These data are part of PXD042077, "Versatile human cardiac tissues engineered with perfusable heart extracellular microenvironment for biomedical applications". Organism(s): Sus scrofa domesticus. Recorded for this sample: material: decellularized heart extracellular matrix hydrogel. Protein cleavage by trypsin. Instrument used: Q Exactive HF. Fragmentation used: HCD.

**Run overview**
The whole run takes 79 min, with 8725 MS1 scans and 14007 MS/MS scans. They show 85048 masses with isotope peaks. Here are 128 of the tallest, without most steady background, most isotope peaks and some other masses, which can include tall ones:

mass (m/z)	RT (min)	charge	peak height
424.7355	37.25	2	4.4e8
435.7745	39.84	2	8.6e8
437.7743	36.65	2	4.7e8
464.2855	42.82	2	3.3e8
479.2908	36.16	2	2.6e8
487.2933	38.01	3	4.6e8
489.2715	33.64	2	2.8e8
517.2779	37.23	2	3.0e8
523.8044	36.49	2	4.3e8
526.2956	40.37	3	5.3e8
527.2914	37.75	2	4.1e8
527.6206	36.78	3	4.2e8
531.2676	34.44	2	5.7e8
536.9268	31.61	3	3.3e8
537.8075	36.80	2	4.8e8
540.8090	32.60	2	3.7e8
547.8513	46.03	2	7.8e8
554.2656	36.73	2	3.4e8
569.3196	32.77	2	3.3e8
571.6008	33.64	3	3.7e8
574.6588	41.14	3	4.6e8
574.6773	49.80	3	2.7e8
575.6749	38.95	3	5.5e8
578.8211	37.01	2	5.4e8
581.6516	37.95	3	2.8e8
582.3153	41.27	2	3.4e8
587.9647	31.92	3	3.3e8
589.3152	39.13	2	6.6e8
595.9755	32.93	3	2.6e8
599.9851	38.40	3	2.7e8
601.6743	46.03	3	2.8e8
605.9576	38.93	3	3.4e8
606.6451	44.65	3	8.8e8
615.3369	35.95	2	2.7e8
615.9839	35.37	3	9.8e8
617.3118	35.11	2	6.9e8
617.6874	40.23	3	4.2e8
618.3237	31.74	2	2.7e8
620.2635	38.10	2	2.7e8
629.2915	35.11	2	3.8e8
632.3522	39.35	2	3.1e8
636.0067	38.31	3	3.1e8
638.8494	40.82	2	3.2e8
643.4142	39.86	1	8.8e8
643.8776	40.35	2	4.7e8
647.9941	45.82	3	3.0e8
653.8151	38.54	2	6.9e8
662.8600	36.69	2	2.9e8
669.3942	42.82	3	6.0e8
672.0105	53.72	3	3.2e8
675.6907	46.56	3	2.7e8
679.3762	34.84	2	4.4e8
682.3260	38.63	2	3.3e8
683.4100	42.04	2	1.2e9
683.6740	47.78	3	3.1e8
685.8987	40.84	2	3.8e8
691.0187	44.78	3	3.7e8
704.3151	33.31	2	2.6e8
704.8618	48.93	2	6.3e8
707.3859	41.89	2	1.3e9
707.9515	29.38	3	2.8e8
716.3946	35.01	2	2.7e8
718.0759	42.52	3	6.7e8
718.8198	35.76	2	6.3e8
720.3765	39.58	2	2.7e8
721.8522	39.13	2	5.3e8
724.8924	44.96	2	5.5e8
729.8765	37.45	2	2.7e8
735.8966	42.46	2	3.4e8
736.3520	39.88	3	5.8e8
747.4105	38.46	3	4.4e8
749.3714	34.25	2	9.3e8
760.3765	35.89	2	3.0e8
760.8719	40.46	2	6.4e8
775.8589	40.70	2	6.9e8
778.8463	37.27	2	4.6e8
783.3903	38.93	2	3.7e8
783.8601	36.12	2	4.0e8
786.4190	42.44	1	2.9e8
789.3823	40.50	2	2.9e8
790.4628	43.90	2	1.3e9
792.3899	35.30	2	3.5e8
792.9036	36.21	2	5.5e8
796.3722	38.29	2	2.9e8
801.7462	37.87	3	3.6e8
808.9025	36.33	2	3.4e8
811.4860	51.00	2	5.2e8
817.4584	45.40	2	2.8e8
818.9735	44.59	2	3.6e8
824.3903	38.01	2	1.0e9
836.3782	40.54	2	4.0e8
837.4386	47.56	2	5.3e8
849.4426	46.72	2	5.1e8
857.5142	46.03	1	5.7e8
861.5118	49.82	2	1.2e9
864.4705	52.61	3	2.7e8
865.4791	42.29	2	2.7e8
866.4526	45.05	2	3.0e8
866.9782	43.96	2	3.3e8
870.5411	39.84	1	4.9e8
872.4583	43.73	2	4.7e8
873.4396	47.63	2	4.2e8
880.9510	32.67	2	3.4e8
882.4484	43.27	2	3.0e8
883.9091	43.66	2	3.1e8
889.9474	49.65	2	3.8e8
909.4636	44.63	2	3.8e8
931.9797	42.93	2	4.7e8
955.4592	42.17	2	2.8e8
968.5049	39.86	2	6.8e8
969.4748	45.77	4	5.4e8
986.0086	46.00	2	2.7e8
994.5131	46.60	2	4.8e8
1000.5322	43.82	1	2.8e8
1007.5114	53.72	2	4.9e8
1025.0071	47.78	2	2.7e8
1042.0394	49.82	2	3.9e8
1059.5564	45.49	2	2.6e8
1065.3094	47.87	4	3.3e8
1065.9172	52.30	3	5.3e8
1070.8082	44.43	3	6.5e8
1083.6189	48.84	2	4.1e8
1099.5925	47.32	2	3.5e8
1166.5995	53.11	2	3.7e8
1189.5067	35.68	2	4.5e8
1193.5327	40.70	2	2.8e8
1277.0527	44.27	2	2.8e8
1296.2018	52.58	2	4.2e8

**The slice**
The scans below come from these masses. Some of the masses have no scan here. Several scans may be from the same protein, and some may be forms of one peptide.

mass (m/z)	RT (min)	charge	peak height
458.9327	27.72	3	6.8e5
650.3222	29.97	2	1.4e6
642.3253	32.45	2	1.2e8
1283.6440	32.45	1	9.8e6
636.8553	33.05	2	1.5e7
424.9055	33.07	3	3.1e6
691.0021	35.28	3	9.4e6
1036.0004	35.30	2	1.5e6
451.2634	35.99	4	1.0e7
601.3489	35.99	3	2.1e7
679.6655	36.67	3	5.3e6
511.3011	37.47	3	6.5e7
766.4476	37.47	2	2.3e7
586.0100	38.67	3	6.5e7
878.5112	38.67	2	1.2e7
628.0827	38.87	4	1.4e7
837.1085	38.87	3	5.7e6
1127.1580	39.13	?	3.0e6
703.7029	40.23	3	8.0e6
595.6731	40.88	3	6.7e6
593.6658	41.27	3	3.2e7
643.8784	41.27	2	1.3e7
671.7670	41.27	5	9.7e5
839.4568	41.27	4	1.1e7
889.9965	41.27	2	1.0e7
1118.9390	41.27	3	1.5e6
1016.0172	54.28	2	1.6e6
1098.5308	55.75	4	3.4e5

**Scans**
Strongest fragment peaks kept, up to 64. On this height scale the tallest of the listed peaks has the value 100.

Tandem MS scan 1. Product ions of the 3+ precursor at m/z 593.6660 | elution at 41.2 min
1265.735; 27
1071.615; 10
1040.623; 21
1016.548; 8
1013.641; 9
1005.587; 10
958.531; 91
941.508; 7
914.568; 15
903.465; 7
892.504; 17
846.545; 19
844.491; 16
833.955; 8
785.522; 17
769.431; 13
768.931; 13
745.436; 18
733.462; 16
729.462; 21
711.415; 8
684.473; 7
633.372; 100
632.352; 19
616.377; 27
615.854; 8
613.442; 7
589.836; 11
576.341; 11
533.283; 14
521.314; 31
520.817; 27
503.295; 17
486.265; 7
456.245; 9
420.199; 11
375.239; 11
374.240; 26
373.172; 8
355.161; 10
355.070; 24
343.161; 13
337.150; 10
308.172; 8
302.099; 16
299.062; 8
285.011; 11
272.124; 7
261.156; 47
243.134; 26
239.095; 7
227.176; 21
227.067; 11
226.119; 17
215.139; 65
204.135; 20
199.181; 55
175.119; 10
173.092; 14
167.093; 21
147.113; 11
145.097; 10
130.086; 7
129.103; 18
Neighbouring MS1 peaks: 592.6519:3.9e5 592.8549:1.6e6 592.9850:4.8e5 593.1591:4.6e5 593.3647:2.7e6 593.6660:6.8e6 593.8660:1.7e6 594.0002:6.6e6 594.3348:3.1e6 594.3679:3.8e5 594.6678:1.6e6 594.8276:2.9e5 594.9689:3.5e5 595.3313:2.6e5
Plausible peptides:
- IEDGVPQH(+57.02)LVLFLGGK - 0.90
Fragment matches: 129.103 is y(1)-H2O | 130.086 is y(1)-NH3 | 147.113 is y(1) | 204.135 is y(2) | 215.139 is a(2) | 226.119 is PQ internal | 243.134 is b(2) | 261.156 is y(3) | 272.124 is DGV internal | 302.099 is EDG internal | 308.172 is H(+57.02)L internal | 374.240 is y(4) | 420.199 is PQH(+57.02) internal | 520.817 is y(9)++ | 521.314 is y(5) | 533.283 is PQH(+57.02)L internal | 632.352 is PQH(+57.02)LV internal | 633.372 is y(11)++ | 711.415 is y(13)++ | 733.462 is y(7) | 745.436 is PQH(+57.02)LVL internal | 768.931 is y(14)++ | 769.431 is y(14)++ isotope | 846.545 is y(8) | 1040.623 is y(9) | 1265.735 is y(11)

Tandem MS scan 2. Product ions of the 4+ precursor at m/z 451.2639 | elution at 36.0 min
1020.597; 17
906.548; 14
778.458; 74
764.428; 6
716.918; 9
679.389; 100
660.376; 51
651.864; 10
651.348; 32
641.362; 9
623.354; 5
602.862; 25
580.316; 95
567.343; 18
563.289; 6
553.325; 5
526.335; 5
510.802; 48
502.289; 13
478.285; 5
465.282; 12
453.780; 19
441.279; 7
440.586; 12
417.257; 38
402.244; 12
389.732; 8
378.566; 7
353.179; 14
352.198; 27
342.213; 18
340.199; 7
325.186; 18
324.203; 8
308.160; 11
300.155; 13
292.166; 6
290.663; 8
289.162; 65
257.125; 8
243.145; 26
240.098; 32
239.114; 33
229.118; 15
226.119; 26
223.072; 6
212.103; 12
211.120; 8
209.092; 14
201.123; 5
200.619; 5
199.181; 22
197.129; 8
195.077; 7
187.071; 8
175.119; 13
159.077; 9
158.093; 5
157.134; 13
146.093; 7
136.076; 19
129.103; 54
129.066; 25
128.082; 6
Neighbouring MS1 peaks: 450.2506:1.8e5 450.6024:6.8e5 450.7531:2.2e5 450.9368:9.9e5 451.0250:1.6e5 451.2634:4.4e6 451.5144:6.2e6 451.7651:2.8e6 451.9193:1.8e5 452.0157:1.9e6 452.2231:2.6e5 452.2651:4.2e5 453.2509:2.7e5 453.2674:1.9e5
Plausible peptides:
- QQIIDAINKVVYKGGR - 0.99
Fragment matches: 136.076 is imm(Y) | 158.093 is y(1)-NH3 | 159.077 is DA-CO internal | 175.119 is y(1) | 187.071 is DA internal | 200.619 is y(4)-NH3++ | 201.123 is ID-CO internal | 229.118 is ID internal | 239.114 is b(2)-H2O | 240.098 is b(2)-NH3 | 243.145 is NK internal | 257.125 is b(2) | 289.162 is y(3) | 290.663 is y(5)++ | 292.166 is YK internal | 300.155 is IDA internal | 340.199 is y(6)++ | 342.213 is a(3) | 352.198 is b(3)-H2O | 353.179 is b(3)-NH3 | 378.566 is y(10)+++ | 389.732 is y(7)++ | 402.244 is y(11)+++ | 417.257 is y(4) | 440.586 is y(12)+++ | 441.279 is NKVV internal | 453.780 is y(8)++ | 465.282 is b(4)-H2O | 478.285 is y(13)+++ | 502.289 is y(9)-NH3++ | 510.802 is y(9)++ | 553.325 is b(10)-H2O++ | 563.289 is y(5)-NH3 | 567.343 is y(10)++ | 580.316 is y(5) | 602.862 is y(11)++ | 651.348 is b(6)-H2O | 651.864 is y(12)-NH3++ | 660.376 is y(12)++ | 679.389 is y(6) | 716.918 is y(13)++ | 764.428 is b(7)-H2O | 778.458 is y(7) | 906.548 is y(8) | 1020.597 is y(9)

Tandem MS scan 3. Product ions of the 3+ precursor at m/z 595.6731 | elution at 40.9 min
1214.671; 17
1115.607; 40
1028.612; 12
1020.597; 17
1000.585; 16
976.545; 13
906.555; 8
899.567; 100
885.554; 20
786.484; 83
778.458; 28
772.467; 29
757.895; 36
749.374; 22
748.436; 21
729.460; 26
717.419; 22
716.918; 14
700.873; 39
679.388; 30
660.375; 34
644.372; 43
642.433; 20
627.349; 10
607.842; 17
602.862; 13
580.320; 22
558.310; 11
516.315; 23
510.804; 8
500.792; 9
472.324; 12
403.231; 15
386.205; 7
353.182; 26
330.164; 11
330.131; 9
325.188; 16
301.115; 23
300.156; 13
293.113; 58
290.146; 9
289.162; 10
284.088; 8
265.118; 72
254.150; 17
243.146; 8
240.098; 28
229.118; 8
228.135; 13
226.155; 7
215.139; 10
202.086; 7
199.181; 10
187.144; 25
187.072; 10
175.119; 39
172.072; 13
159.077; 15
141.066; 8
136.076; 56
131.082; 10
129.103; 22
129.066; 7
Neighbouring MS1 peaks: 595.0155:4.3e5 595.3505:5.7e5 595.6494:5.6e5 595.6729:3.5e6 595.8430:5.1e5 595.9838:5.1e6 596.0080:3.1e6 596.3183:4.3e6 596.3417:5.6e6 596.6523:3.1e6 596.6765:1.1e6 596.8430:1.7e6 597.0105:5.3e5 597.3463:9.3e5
Relative to scan 2, the neutral mass is about 17.03 Da lighter. Recurring here: scan 2's y(6), y(7), y(8), y(9), y(9)++, y(11)++, y(12)++ and y(13)++. Shifted by that mass: scan 2's b(2) to 240.098.
Plausible peptides:
- (-17.03)-QQIIDAINKVVYKGGR - 0.99
Fragment matches: 136.076 is imm(Y) | 175.119 is y(1) | 240.098 is b(2) | 243.146 is KGG internal | 289.162 is y(3) | 300.156 is IDA internal | 325.188 is a(3) | 353.182 is b(3) | 510.804 is y(9)++ | 580.320 is y(5) | 602.862 is y(11)++ | 660.375 is y(12)++ | 679.388 is y(6) | 716.918 is y(13)++ | 717.419 is y(13)++ isotope | 778.458 is y(7) | 906.555 is y(8) | 1020.597 is y(9)

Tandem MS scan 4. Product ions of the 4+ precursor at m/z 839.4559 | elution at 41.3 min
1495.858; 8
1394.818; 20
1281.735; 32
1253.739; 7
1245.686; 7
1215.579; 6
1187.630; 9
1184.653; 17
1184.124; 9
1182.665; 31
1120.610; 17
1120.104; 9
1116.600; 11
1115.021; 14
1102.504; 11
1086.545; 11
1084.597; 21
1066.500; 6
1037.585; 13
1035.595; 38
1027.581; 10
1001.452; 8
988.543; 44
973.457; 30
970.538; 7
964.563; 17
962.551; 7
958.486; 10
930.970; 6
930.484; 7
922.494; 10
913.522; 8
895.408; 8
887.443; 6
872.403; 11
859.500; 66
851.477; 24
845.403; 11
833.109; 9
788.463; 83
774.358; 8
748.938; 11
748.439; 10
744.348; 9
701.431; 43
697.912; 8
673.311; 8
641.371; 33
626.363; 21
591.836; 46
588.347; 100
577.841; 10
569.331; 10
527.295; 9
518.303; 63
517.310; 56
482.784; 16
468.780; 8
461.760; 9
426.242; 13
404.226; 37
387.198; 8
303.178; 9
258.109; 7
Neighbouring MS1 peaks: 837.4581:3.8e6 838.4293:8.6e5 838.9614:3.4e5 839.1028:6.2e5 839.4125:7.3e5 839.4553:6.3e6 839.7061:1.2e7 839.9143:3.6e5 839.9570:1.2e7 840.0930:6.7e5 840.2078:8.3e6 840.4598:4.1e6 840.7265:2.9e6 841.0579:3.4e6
Plausible peptides:
- LEQRVPQIAFVITGGKSVEDAQEASLALTQR - 0.99
Fragment matches: 258.109 is EQ internal | 303.178 is y(2) | 387.198 is y(3)-NH3 | 404.226 is y(3) | 426.242 is b(7)++ | 482.784 is b(8)++ | 517.310 is y(4) | 518.303 is b(9)++ | 527.295 is b(4) | 588.347 is y(5) | 591.836 is b(10)++ | 626.363 is b(5) | 641.371 is b(11)++ | 697.912 is b(12)++ | 701.431 is y(6) | 748.439 is b(13)++ | 748.938 is b(13)++ isotope | 788.463 is y(7) | 851.477 is b(7) | 859.500 is y(8) | 930.484 is y(18)++ | 962.551 is b(18)++ | 964.563 is b(8) | 970.538 is y(9)-H2O | 988.543 is y(9) | 1035.595 is b(9) | 1084.597 is b(20)++ | 1116.600 is y(10) | 1120.104 is b(21)++ | 1120.610 is b(21)++ isotope | 1182.665 is b(10) | 1187.630 is y(11) | 1253.739 is a(11) | 1281.735 is b(11) | 1394.818 is b(12) | 1495.858 is b(13)

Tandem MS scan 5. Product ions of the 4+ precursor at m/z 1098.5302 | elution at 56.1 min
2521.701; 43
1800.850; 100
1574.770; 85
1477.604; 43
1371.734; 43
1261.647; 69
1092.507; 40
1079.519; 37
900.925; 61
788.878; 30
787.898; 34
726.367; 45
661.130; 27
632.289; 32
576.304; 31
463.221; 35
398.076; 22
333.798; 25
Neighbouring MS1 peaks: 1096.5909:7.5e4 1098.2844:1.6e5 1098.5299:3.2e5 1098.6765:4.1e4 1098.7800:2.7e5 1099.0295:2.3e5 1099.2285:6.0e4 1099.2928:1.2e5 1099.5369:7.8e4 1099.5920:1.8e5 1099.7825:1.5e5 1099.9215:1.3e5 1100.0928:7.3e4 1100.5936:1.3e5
Plausible peptides:
- FVSEIVDTVYEGGDSIQVGLVQYN(+0.98)SDPTDEFFLKDFSTK as its M+1 isotope - 0.30
- FVSEIVDTVYEGGDSIQ(+0.98)VGLVQYNSDPTDEFFLKDFSTK as its M+1 isotope - 0.10
- FVSEIVDTVYEGGDSIQVGLVQYNSDPTDEFFLKDFSTK as its M+2 isotope - 0.10
- FVSEIVDTVYEGGDSIQVGLVQ(+0.98)YNSDPTDEFFLKDFSTK as its M+1 isotope - 0.10
Fragment matches (best match): 463.221 is b(4) | 576.304 is b(5) | 787.898 is y(13)++ | 1261.647 is y(10) | 1574.770 is y(13) | 1800.850 is y(32)++

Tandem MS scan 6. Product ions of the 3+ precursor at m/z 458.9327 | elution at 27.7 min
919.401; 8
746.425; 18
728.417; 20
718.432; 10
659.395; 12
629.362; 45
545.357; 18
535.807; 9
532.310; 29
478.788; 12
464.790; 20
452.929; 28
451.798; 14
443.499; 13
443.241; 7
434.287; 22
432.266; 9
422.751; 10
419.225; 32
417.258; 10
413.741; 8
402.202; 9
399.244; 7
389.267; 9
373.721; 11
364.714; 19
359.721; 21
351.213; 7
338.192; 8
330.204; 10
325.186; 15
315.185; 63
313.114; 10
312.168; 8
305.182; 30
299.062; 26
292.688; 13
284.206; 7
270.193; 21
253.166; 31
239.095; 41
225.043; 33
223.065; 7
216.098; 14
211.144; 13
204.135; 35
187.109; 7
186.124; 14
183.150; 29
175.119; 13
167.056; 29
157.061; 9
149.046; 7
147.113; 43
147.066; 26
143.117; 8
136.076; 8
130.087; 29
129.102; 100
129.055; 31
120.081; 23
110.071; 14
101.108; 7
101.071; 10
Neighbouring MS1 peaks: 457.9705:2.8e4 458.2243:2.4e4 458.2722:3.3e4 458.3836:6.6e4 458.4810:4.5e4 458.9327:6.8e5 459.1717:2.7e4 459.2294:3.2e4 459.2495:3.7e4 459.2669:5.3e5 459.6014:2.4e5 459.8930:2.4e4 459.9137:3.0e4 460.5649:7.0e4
Plausible peptides:
- LRFKGGSPLNTGK - 0.99
Fragment matches: 101.108 is imm(K) | 120.081 is imm(F) | 129.102 is y(1)-H2O | 130.087 is y(1)-NH3 | 147.113 is y(1) | 183.150 is PL-CO internal | 186.124 is y(2)-H2O | 187.109 is y(2)-NH3 | 204.135 is y(2) | 211.144 is PL internal | 216.098 is NT internal | 253.166 is b(2)-NH3 | 270.193 is b(2) | 292.688 is b(5)-H2O++ | 305.182 is y(3) | 315.185 is y(6)++ | 325.186 is PLN internal | 330.204 is b(6)++ | 364.714 is b(7)-H2O++ | 373.721 is b(7)++ | 389.267 is a(3) | 402.202 is y(4)-NH3 | 417.258 is b(3) | 419.225 is y(4) | 452.929 is precursor-H2O+++ | 478.788 is b(9)++ | 532.310 is y(5) | 535.807 is b(10)++ | 545.357 is b(4) | 629.362 is y(6) | 659.395 is b(6) | 718.432 is a(7) | 728.417 is b(7)-H2O | 746.425 is b(7)

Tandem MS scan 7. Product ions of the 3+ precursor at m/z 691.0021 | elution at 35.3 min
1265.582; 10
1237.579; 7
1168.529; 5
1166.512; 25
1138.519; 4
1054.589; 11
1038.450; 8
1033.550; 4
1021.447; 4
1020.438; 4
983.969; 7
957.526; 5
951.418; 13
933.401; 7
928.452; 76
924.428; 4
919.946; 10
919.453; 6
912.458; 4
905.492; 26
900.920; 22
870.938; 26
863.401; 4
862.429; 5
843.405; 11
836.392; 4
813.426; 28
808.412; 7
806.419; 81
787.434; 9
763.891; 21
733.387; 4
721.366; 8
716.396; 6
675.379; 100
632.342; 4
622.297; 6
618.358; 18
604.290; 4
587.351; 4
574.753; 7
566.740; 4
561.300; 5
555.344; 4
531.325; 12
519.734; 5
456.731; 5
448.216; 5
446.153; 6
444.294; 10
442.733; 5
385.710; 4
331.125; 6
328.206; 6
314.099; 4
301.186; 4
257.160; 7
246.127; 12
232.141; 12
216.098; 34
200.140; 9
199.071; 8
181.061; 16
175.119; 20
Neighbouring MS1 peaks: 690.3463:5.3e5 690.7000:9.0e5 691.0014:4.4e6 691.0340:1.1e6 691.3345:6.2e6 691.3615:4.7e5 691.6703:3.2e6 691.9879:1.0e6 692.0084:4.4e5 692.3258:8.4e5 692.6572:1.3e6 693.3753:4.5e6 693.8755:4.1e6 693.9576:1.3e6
Plausible peptides:
- SQDDVSRYSQVMGSSGIVR - 0.99
Fragment matches: 175.119 is y(1) | 199.071 is b(2)-NH3 | 216.098 is b(2) | 257.160 is y(2)-NH3 | 314.099 is b(3)-NH3 | 331.125 is b(3) | 444.294 is y(4) | 446.153 is b(4) | 519.734 is b(9)++ | 531.325 is y(5) | 574.753 is b(10)-H2O++ | 618.358 is y(6) | 675.379 is y(7) | 763.891 is y(14)++ | 806.419 is y(8) | 813.426 is y(15)++ | 862.429 is y(16)-NH3++ | 870.938 is y(16)++ | 905.492 is y(9) | 919.453 is y(17)-H2O++ | 919.946 is y(17)-NH3++ | 928.452 is y(17)++ | 933.401 is b(8)-H2O | 951.418 is b(8) | 983.969 is y(18)-NH3++ | 1020.438 is b(9)-H2O | 1021.447 is b(9)-H2O isotope | 1033.550 is y(10) | 1038.450 is b(9) | 1138.519 is a(10) | 1166.512 is b(10) | 1237.579 is a(11) | 1265.582 is b(11)

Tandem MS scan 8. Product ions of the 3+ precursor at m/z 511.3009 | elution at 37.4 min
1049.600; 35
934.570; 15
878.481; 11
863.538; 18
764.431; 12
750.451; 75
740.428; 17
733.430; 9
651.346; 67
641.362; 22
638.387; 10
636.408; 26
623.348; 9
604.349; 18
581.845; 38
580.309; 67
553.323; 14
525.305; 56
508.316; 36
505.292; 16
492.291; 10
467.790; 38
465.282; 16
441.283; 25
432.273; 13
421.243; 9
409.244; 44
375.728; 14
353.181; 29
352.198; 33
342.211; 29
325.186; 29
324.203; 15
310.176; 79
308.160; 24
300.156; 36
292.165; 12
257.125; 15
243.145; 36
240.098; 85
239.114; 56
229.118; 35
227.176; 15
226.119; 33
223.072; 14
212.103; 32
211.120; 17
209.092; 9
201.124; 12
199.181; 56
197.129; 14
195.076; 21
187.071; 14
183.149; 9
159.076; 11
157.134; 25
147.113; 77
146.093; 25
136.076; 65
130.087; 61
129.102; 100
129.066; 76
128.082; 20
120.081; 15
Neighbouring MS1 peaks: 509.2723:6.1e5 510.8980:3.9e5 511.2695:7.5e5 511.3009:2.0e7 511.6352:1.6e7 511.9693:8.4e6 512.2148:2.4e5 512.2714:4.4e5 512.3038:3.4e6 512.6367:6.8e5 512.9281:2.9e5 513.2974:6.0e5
Against scan 2, this peptide measures about 270.15 Da lighter. Shared peaks include scan 2's b(2). Shifted by that mass: scan 2's y(4) to 147.113 (y(1) here), y(5) to 310.176 (y(2) here), y(6) to 409.244 (y(3) here), y(7) to 508.316 (y(4) here), y(8) to 636.408 (y(5) here).
Plausible peptides:
- QQIIDAINKVVYK - 0.99
Fragment matches: 129.102 is y(1)-H2O | 130.087 is y(1)-NH3 | 136.076 is imm(Y) | 147.113 is y(1) | 159.076 is DA-CO internal | 187.071 is DA internal | 199.181 is II-CO internal | 201.124 is ID-CO internal | 227.176 is II internal | 229.118 is ID internal | 239.114 is b(2)-H2O | 240.098 is b(2)-NH3 | 243.145 is NK internal | 257.125 is b(2) | 292.165 is y(2)-H2O | 300.156 is IDA internal | 310.176 is y(2) | 342.211 is a(3) | 352.198 is b(3)-H2O | 353.181 is b(3)-NH3 | 375.728 is y(6)++ | 409.244 is y(3) | 432.273 is y(7)++ | 441.283 is NKVV internal | 465.282 is b(4)-H2O | 467.790 is y(8)++ | 505.292 is precursor-H2O+++ | 508.316 is y(4) | 525.305 is y(9)++ | 553.323 is b(10)-H2O++ | 580.309 is b(5)-H2O | 581.845 is y(10)++ | 636.408 is y(5) | 638.387 is y(11)++ | 651.346 is b(6)-H2O | 733.430 is y(6)-NH3 | 750.451 is y(6) | 764.431 is b(7)-H2O | 863.538 is y(7) | 878.481 is b(8)-H2O | 934.570 is y(8) | 1049.600 is y(9)

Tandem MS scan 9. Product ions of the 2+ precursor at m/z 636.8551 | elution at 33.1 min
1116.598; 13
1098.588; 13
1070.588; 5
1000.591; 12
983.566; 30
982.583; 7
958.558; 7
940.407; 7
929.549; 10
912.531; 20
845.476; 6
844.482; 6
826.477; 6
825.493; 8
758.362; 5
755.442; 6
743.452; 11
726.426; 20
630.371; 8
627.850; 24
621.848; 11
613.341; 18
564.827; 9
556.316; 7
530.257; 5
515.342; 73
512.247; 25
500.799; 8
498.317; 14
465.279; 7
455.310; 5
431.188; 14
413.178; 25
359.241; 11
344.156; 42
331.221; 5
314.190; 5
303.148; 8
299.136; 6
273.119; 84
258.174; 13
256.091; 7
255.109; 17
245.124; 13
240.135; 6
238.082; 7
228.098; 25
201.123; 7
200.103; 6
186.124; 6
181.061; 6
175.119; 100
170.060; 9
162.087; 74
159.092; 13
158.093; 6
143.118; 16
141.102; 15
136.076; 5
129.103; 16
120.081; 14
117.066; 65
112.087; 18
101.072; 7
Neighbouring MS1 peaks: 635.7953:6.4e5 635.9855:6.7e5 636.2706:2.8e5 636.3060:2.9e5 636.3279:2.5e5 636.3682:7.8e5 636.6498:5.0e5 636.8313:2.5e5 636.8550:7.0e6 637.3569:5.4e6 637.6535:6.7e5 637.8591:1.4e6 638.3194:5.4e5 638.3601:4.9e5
Plausible peptides:
- (+57.02)-SQASVLDAIRR - 0.90
Fragment matches: 101.072 is imm(Q) | 112.087 is imm(R-NH3) | 117.066 is a(1) | 158.093 is y(1)-NH3 | 175.119 is y(1) | 200.103 is QA internal | 245.124 is a(2) | 255.109 is b(2)-H2O | 256.091 is b(2)-NH3 | 273.119 is b(2) | 314.190 is y(2)-NH3 | 331.221 is y(2) | 344.156 is b(3) | 413.178 is b(4)-H2O | 431.188 is b(4) | 465.279 is y(8)++ | 498.317 is y(4)-NH3 | 500.799 is y(9)++ | 512.247 is b(5)-H2O | 515.342 is y(4) | 530.257 is b(5) | 556.316 is y(10)-NH3++ | 564.827 is y(10)++ | 613.341 is y(5)-NH3 | 627.850 is precursor-H2O++ | 630.371 is y(5) | 726.426 is y(6)-NH3 | 743.452 is y(6) | 758.362 is b(7) | 825.493 is y(7)-NH3 | 912.531 is y(8)-NH3 | 929.549 is y(8) | 982.583 is y(9)-H2O | 983.566 is y(9)-NH3 | 1000.591 is y(9) | 1098.588 is b(10)

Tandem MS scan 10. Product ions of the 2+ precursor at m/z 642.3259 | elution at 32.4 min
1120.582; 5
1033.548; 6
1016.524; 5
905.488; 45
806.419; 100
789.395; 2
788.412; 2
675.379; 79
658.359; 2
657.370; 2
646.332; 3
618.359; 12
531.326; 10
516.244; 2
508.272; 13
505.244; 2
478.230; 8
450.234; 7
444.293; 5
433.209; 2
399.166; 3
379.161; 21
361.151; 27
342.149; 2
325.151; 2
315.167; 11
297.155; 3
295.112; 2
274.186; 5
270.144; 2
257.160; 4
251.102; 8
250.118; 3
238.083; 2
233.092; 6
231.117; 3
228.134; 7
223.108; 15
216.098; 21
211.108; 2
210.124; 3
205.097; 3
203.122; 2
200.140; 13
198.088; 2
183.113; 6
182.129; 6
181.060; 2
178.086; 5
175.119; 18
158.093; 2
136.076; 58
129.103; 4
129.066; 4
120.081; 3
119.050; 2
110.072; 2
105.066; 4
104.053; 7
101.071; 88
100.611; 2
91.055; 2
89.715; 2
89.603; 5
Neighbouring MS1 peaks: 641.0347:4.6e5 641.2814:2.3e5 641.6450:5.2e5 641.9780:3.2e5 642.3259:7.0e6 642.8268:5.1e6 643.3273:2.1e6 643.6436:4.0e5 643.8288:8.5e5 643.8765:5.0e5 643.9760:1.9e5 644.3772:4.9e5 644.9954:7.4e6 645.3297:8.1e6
Against scan 7, the neutral mass is about 787.35 Da lighter. Shared peaks include scan 7's y(1), y(4), y(5), y(6), y(7), y(8), y(9) and y(10). Shifted by that mass: scan 7's b(9) to 251.102 (b(2) here), b(10) to 379.161 (b(3) here), b(11) to 478.230 (b(4) here).
Plausible peptides:
- YSQVMGSSGIVR - 0.99
Fragment matches: 101.071 is imm(Q) | 104.053 is imm(M) | 136.076 is imm(Y) | 158.093 is y(1)-NH3 | 175.119 is y(1) | 198.088 is SQ-H2O internal | 200.140 is QV-CO internal | 203.122 is VM-CO internal | 216.098 is SQ internal | 223.108 is a(2) | 228.134 is QV internal | 231.117 is VM internal | 233.092 is b(2)-H2O | 251.102 is b(2) | 257.160 is y(2)-NH3 | 274.186 is y(2) | 297.155 is SQV-H2O internal | 315.167 is SQV internal | 361.151 is b(3)-H2O | 379.161 is b(3) | 444.293 is y(4) | 450.234 is a(4) | 478.230 is b(4) | 508.272 is y(10)-H2O++ | 531.326 is y(5) | 618.359 is y(6) | 657.370 is y(7)-H2O | 658.359 is y(7)-NH3 | 675.379 is y(7) | 788.412 is y(8)-H2O | 789.395 is y(8)-NH3 | 806.419 is y(8) | 905.488 is y(9) | 1016.524 is y(10)-NH3 | 1033.548 is y(10) | 1120.582 is y(11)

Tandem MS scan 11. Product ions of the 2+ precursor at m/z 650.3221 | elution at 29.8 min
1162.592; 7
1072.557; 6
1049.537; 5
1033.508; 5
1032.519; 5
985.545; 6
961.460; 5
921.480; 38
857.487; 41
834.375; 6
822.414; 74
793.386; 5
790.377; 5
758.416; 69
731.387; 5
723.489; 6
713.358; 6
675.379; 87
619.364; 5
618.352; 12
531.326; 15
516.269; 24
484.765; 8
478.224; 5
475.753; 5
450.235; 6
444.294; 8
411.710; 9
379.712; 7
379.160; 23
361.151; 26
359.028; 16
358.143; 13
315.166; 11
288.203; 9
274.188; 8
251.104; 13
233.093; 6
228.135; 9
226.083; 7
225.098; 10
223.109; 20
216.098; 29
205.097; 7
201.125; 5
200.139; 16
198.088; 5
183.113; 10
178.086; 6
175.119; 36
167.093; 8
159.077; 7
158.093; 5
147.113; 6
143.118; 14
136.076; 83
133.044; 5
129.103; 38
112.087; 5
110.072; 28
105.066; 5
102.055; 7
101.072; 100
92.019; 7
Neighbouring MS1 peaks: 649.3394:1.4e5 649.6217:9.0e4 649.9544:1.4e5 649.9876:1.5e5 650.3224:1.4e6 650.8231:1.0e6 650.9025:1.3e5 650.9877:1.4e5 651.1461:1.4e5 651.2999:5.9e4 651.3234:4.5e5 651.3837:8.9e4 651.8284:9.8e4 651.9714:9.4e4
Relative to scan 10, the neutral mass is about 15.99 Da heavier. Recurring here: that scan's b(3), b(4), y(1), y(2), y(4), y(5), y(6) and y(7). Shifted by that mass: scan 10's y(8) to 822.414, y(9) to 921.480, y(10) to 1049.537.
Plausible peptides:
- YSQVM(+15.99)GSSGIVR - 0.99
Fragment matches: 101.072 is imm(Q) | 112.087 is imm(R-NH3) | 136.076 is imm(Y) | 158.093 is y(1)-NH3 | 175.119 is y(1) | 198.088 is SQ-H2O internal | 200.139 is QV-CO internal | 216.098 is SQ internal | 223.109 is a(2) | 228.135 is QV internal | 233.093 is b(2)-H2O | 251.104 is b(2) | 274.188 is y(2) | 315.166 is SQV internal | 361.151 is b(3)-H2O | 379.160 is b(3) | 379.712 is y(8)-CH4SO++ | 411.710 is y(8)++ | 444.294 is y(4) | 450.235 is a(4) | 478.224 is b(4) | 516.269 is y(10)-H2O++ | 531.326 is y(5) | 618.352 is y(6) | 675.379 is y(7) | 758.416 is y(8)-CH4SO | 822.414 is y(8) | 857.487 is y(9)-CH4SO | 921.480 is y(9) | 985.545 is y(10)-CH4SO | 1032.519 is y(10)-NH3 | 1049.537 is y(10)

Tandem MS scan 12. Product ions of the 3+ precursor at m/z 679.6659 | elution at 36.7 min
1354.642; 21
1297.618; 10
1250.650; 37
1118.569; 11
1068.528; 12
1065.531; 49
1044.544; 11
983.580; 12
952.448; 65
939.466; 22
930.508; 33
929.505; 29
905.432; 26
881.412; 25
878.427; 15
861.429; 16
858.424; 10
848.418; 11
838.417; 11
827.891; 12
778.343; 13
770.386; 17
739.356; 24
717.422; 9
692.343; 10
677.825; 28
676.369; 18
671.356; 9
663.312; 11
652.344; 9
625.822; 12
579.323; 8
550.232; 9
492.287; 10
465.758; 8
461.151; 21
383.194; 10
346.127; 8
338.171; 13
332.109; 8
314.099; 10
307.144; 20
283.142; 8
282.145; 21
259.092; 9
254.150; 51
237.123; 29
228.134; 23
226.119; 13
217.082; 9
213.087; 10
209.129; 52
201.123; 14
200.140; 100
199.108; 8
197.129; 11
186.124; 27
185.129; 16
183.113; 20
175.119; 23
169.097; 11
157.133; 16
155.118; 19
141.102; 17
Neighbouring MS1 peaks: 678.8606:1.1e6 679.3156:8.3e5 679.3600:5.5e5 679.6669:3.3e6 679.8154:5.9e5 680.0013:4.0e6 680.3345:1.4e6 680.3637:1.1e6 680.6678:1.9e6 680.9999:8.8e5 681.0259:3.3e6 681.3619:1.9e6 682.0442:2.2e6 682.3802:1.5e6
Plausible peptides:
- NIDSEEVGKIAS(+27.99)NSATAFR - 0.35
Fragment matches: 175.119 is y(1) | 200.140 is a(2) | 228.134 is b(2) | 314.099 is DSE-H2O internal | 332.109 is DSE internal | 346.127 is SEE internal | 461.151 is DSEE internal | 652.344 is y(6) | 881.412 is y(8) | 905.432 is y(17)++ | 952.448 is y(9) | 1065.531 is y(10) | 1068.528 is b(10)-NH3 | 1250.650 is y(12)

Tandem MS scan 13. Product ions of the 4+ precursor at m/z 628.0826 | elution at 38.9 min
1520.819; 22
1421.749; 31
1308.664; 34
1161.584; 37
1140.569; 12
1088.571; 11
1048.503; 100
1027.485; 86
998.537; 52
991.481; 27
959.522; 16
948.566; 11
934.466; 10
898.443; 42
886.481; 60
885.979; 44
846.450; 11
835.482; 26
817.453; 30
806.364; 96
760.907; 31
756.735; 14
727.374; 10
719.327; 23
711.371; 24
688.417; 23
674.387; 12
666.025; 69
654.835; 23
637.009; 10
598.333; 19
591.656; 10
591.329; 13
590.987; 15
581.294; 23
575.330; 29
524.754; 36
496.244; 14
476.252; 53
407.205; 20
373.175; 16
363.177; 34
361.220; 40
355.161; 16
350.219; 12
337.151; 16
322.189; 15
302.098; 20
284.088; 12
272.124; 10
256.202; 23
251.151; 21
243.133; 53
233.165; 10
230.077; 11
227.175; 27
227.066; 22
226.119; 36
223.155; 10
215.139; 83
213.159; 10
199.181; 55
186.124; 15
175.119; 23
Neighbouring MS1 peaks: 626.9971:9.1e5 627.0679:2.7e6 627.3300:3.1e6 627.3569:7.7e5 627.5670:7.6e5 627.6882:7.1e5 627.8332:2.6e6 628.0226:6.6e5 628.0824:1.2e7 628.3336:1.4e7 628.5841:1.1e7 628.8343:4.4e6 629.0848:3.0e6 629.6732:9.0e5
Against scan 1, this peptide measures about 730.33 Da heavier. Shared peaks include that scan's b(2). Shifted by that mass, divided by the ion's charge: that scan's y(2) to 934.466 (y(8) here), y(3) to 991.481 (y(9) here), y(9)++ to 885.979 (y(16)++ here), y(11)++ to 998.537 (y(18)++ here).
Plausible peptides:
- IEDGVPQHLVLFLGGKSQDDVSR - 0.99
Fragment matches: 175.119 is y(1) | 186.124 is GK internal | 213.159 is LV internal | 215.139 is a(2) | 223.155 is HL-CO internal | 226.119 is PQ internal | 243.133 is b(2) | 251.151 is HL internal | 272.124 is DGV internal | 284.088 is EDG-H2O internal | 302.098 is EDG internal | 350.219 is HLV internal | 361.220 is y(3) | 363.177 is PQH internal | 476.252 is y(4) | 496.244 is y(9)++ | 524.754 is y(10)++ | 575.330 is PQHLV internal | 581.294 is y(11)++ | 590.987 is y(16)+++ | 654.835 is y(12)++ | 666.025 is y(18)+++ | 688.417 is PQHLVL internal | 711.371 is y(13)++ | 719.327 is y(6) | 760.907 is y(14)++ | 806.364 is y(7) | 817.453 is y(15)++ | 885.979 is y(16)++ | 886.481 is y(16)++ isotope | 934.466 is y(8) | 991.481 is y(9) | 998.537 is y(18)++ | 1048.503 is y(10) | 1088.571 is b(10) | 1161.584 is y(11) | 1308.664 is y(12) | 1421.749 is y(13) | 1520.819 is y(14)
Further peaks fit a co-eluting peptide: LIEGNEYIFR [z=2] - 227.175 is b(2) | 322.189 is y(2) | 598.333 is y(4) | 727.374 is y(5) | 898.443 is y(7) | 1027.485 is y(8) | 1140.569 is y(9)

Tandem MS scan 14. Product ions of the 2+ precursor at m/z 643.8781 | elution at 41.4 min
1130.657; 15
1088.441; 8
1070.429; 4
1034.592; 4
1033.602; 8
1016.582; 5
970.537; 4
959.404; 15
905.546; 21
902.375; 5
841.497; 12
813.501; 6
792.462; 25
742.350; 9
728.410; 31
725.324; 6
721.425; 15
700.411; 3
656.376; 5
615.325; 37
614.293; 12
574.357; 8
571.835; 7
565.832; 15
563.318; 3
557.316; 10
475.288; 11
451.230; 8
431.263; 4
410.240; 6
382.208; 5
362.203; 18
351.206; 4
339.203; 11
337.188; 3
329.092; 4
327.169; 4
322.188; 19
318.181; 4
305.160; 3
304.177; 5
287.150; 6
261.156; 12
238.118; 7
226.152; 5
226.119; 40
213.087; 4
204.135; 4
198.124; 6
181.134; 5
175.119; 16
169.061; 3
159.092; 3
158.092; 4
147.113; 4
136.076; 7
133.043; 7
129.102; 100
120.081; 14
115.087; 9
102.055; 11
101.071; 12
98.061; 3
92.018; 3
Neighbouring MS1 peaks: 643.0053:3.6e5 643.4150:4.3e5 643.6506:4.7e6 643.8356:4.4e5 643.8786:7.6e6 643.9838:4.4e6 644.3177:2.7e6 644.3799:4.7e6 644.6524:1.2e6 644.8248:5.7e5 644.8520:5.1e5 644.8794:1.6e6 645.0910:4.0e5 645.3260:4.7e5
Plausible peptides:
- (+57.02)-VPQIAFVITGGK - 0.90
Fragment matches: 101.071 is imm(Q) | 120.081 is imm(F) | 129.102 is a(1) | 147.113 is y(1) | 198.124 is PQ-CO internal | 204.135 is y(2) | 226.119 is PQ internal | 226.152 is a(2) | 261.156 is y(3) | 318.181 is AFV internal | 339.203 is PQI internal | 362.203 is y(4) | 382.208 is b(3) | 410.240 is PQIA internal | 431.263 is IAFV internal | 475.288 is y(5) | 557.316 is y(11)-NH3++ | 565.832 is y(11)++ | 574.357 is y(6) | 656.376 is PQIAFV internal | 721.425 is y(7) | 792.462 is y(8) | 905.546 is y(9) | 1016.582 is y(10)-NH3 | 1033.602 is y(10) | 1130.657 is y(11)

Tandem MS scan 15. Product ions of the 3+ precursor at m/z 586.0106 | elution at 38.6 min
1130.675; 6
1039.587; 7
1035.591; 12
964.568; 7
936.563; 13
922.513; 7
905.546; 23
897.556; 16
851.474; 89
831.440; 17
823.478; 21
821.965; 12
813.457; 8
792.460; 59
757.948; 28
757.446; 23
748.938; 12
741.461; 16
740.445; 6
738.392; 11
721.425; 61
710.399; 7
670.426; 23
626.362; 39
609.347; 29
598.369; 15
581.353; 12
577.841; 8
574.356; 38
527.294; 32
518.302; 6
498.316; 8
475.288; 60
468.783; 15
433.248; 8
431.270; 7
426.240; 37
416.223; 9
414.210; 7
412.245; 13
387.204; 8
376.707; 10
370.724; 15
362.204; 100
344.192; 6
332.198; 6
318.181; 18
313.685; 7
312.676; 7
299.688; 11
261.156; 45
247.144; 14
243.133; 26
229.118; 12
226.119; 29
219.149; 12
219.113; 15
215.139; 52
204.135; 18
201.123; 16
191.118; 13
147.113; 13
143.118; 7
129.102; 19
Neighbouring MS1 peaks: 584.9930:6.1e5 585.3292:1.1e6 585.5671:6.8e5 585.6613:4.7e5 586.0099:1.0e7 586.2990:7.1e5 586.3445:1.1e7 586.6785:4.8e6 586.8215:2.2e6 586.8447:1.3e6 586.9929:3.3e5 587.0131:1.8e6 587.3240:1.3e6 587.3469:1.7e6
Compared with scan 14, this peptide measures about 469.27 Da heavier. Shared peaks include scan 14's y(2), y(3), y(4), y(5), y(6), y(7), y(8) and y(9). Moved by the same mass: that scan's b(3) to 851.474 (b(7) here).
Plausible peptides:
- LEQRVPQIAFVITGGK - 0.99
Fragment matches: 129.102 is y(1)-H2O | 147.113 is y(1) | 191.118 is AF-CO internal | 204.135 is y(2) | 215.139 is a(2) | 219.113 is AF internal | 219.149 is FV-CO internal | 226.119 is PQ internal | 243.133 is b(2) | 247.144 is FV internal | 261.156 is y(3) | 313.685 is b(5)++ | 318.181 is AFV internal | 332.198 is IAF internal | 344.192 is y(4)-H2O | 362.204 is y(4) | 414.210 is EQR internal | 426.240 is b(7)++ | 475.288 is y(5) | 518.302 is b(9)++ | 527.294 is b(4) | 574.356 is y(6) | 598.369 is a(5) | 626.362 is b(5) | 721.425 is y(7) | 748.938 is y(14)-NH3++ | 757.446 is y(14)++ | 757.948 is y(14)++ isotope | 792.460 is y(8) | 813.457 is y(15)-NH3++ | 821.965 is y(15)++ | 823.478 is a(7) | 851.474 is b(7) | 905.546 is y(9) | 1035.591 is b(9)

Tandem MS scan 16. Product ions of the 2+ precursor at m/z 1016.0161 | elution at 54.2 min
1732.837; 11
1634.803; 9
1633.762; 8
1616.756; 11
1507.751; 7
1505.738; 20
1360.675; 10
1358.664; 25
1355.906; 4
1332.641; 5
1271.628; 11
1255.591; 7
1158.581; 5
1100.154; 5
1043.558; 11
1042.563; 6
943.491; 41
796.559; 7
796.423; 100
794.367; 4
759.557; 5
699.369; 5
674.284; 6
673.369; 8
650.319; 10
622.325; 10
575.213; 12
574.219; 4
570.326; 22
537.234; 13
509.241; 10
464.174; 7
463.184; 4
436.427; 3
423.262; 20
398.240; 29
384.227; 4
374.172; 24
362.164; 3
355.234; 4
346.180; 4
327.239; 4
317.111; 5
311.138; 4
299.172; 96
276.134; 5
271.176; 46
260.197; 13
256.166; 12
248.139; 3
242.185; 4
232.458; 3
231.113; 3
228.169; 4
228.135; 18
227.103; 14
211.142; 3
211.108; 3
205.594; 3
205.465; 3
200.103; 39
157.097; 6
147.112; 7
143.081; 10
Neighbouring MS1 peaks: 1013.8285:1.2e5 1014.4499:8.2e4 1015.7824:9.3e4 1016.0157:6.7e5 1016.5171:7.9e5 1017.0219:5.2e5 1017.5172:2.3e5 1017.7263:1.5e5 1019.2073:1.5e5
Plausible peptides:
- (+43.01)-VGVVQFSNDVFPEFYLK - 0.90
Fragment matches: 143.081 is b(1) | 147.112 is y(1) | 157.097 is GV internal | 200.103 is b(2) | 227.103 is PE internal | 228.135 is VQ internal | 242.185 is y(2)-H2O | 248.139 is QF-CO internal | 256.166 is GVV internal | 260.197 is y(2) | 271.176 is a(3) | 276.134 is QF internal | 299.172 is b(3) | 311.138 is FY internal | 317.111 is SND internal | 374.172 is FPE internal | 398.240 is b(4) | 423.262 is y(3) | 464.174 is FSND internal | 537.234 is PEFY internal | 570.326 is y(4) | 650.319 is PEFYL internal | 673.369 is b(6) | 699.369 is y(5) | 796.423 is y(6) | 943.491 is y(7) | 1042.563 is y(8) | 1271.628 is y(10) | 1332.641 is b(12) | 1358.664 is y(11) | 1505.738 is y(12) | 1616.756 is y(13)-NH3 | 1633.762 is y(13) | 1732.837 is y(14)

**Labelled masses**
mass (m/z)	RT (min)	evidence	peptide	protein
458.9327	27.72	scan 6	LRFKGGSPLNTGK	COL6A3
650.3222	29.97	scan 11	YSQVM(+15.99)GSSGIVR	COL6A3
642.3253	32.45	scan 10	YSQVMGSSGIVR	COL6A3
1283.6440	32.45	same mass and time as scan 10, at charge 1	YSQVMGSSGIVR	COL6A3
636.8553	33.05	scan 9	(+57.02)-SQASVLDAIRR	COL6A3
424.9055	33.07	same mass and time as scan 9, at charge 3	(+57.02)-SQASVLDAIRR	COL6A3
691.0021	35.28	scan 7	SQDDVSRYSQVMGSSGIVR	COL6A3
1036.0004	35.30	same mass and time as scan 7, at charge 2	SQDDVSRYSQVMGSSGIVR	COL6A3
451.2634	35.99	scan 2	QQIIDAINKVVYKGGR	COL6A3
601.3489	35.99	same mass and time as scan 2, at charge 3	QQIIDAINKVVYKGGR	COL6A3
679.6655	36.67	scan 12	NIDSEEVGKIAS(+27.99)NSATAFR (only a guess)	COL6A3, if the peptide is right
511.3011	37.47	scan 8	QQIIDAINKVVYK	COL6A3
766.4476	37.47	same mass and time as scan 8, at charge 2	QQIIDAINKVVYK	COL6A3
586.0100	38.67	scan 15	LEQRVPQIAFVITGGK	COL6A3
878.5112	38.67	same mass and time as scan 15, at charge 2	LEQRVPQIAFVITGGK	COL6A3
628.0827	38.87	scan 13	IEDGVPQHLVLFLGGKSQDDVSR	COL6A3
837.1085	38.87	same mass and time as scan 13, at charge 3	IEDGVPQHLVLFLGGKSQDDVSR	COL6A3
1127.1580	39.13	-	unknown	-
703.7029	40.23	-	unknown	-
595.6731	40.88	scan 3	(-17.03)-QQIIDAINKVVYKGGR	COL6A3
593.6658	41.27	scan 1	IEDGVPQH(+57.02)LVLFLGGK	COL6A3
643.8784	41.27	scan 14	(+57.02)-VPQIAFVITGGK	COL6A3
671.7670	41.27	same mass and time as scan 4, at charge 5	LEQRVPQIAFVITGGKSVEDAQEASLALTQR	COL6A3
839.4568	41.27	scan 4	LEQRVPQIAFVITGGKSVEDAQEASLALTQR	COL6A3
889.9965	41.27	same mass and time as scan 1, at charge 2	IEDGVPQH(+57.02)LVLFLGGK	COL6A3
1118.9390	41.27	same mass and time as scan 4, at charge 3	LEQRVPQIAFVITGGKSVEDAQEASLALTQR	COL6A3
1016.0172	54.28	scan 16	(+43.01)-VGVVQFSNDVFPEFYLK	COL6A3
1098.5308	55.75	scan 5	FVSEIVDTVYEGGDSIQVGLVQYN(+0.98)SDPTDEFFLKDFSTK as its M+1 isotope (only a guess)	COL6A3, if the peptide is right

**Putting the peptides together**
- Scans 1, 2, 3, 4, 6, 7, 8, 9, 10, 11, 13, 14, 15 and 16: 12 peptides of Collagen alpha-3(VI) chain (COL6A3, A0A8D0XST9). These scans cover residues 1474-1490, 1494-1517, 1535-1569, 1699-1714 and 1738-1768 of its 3191 residues. Scans 5 and 12 may belong here too.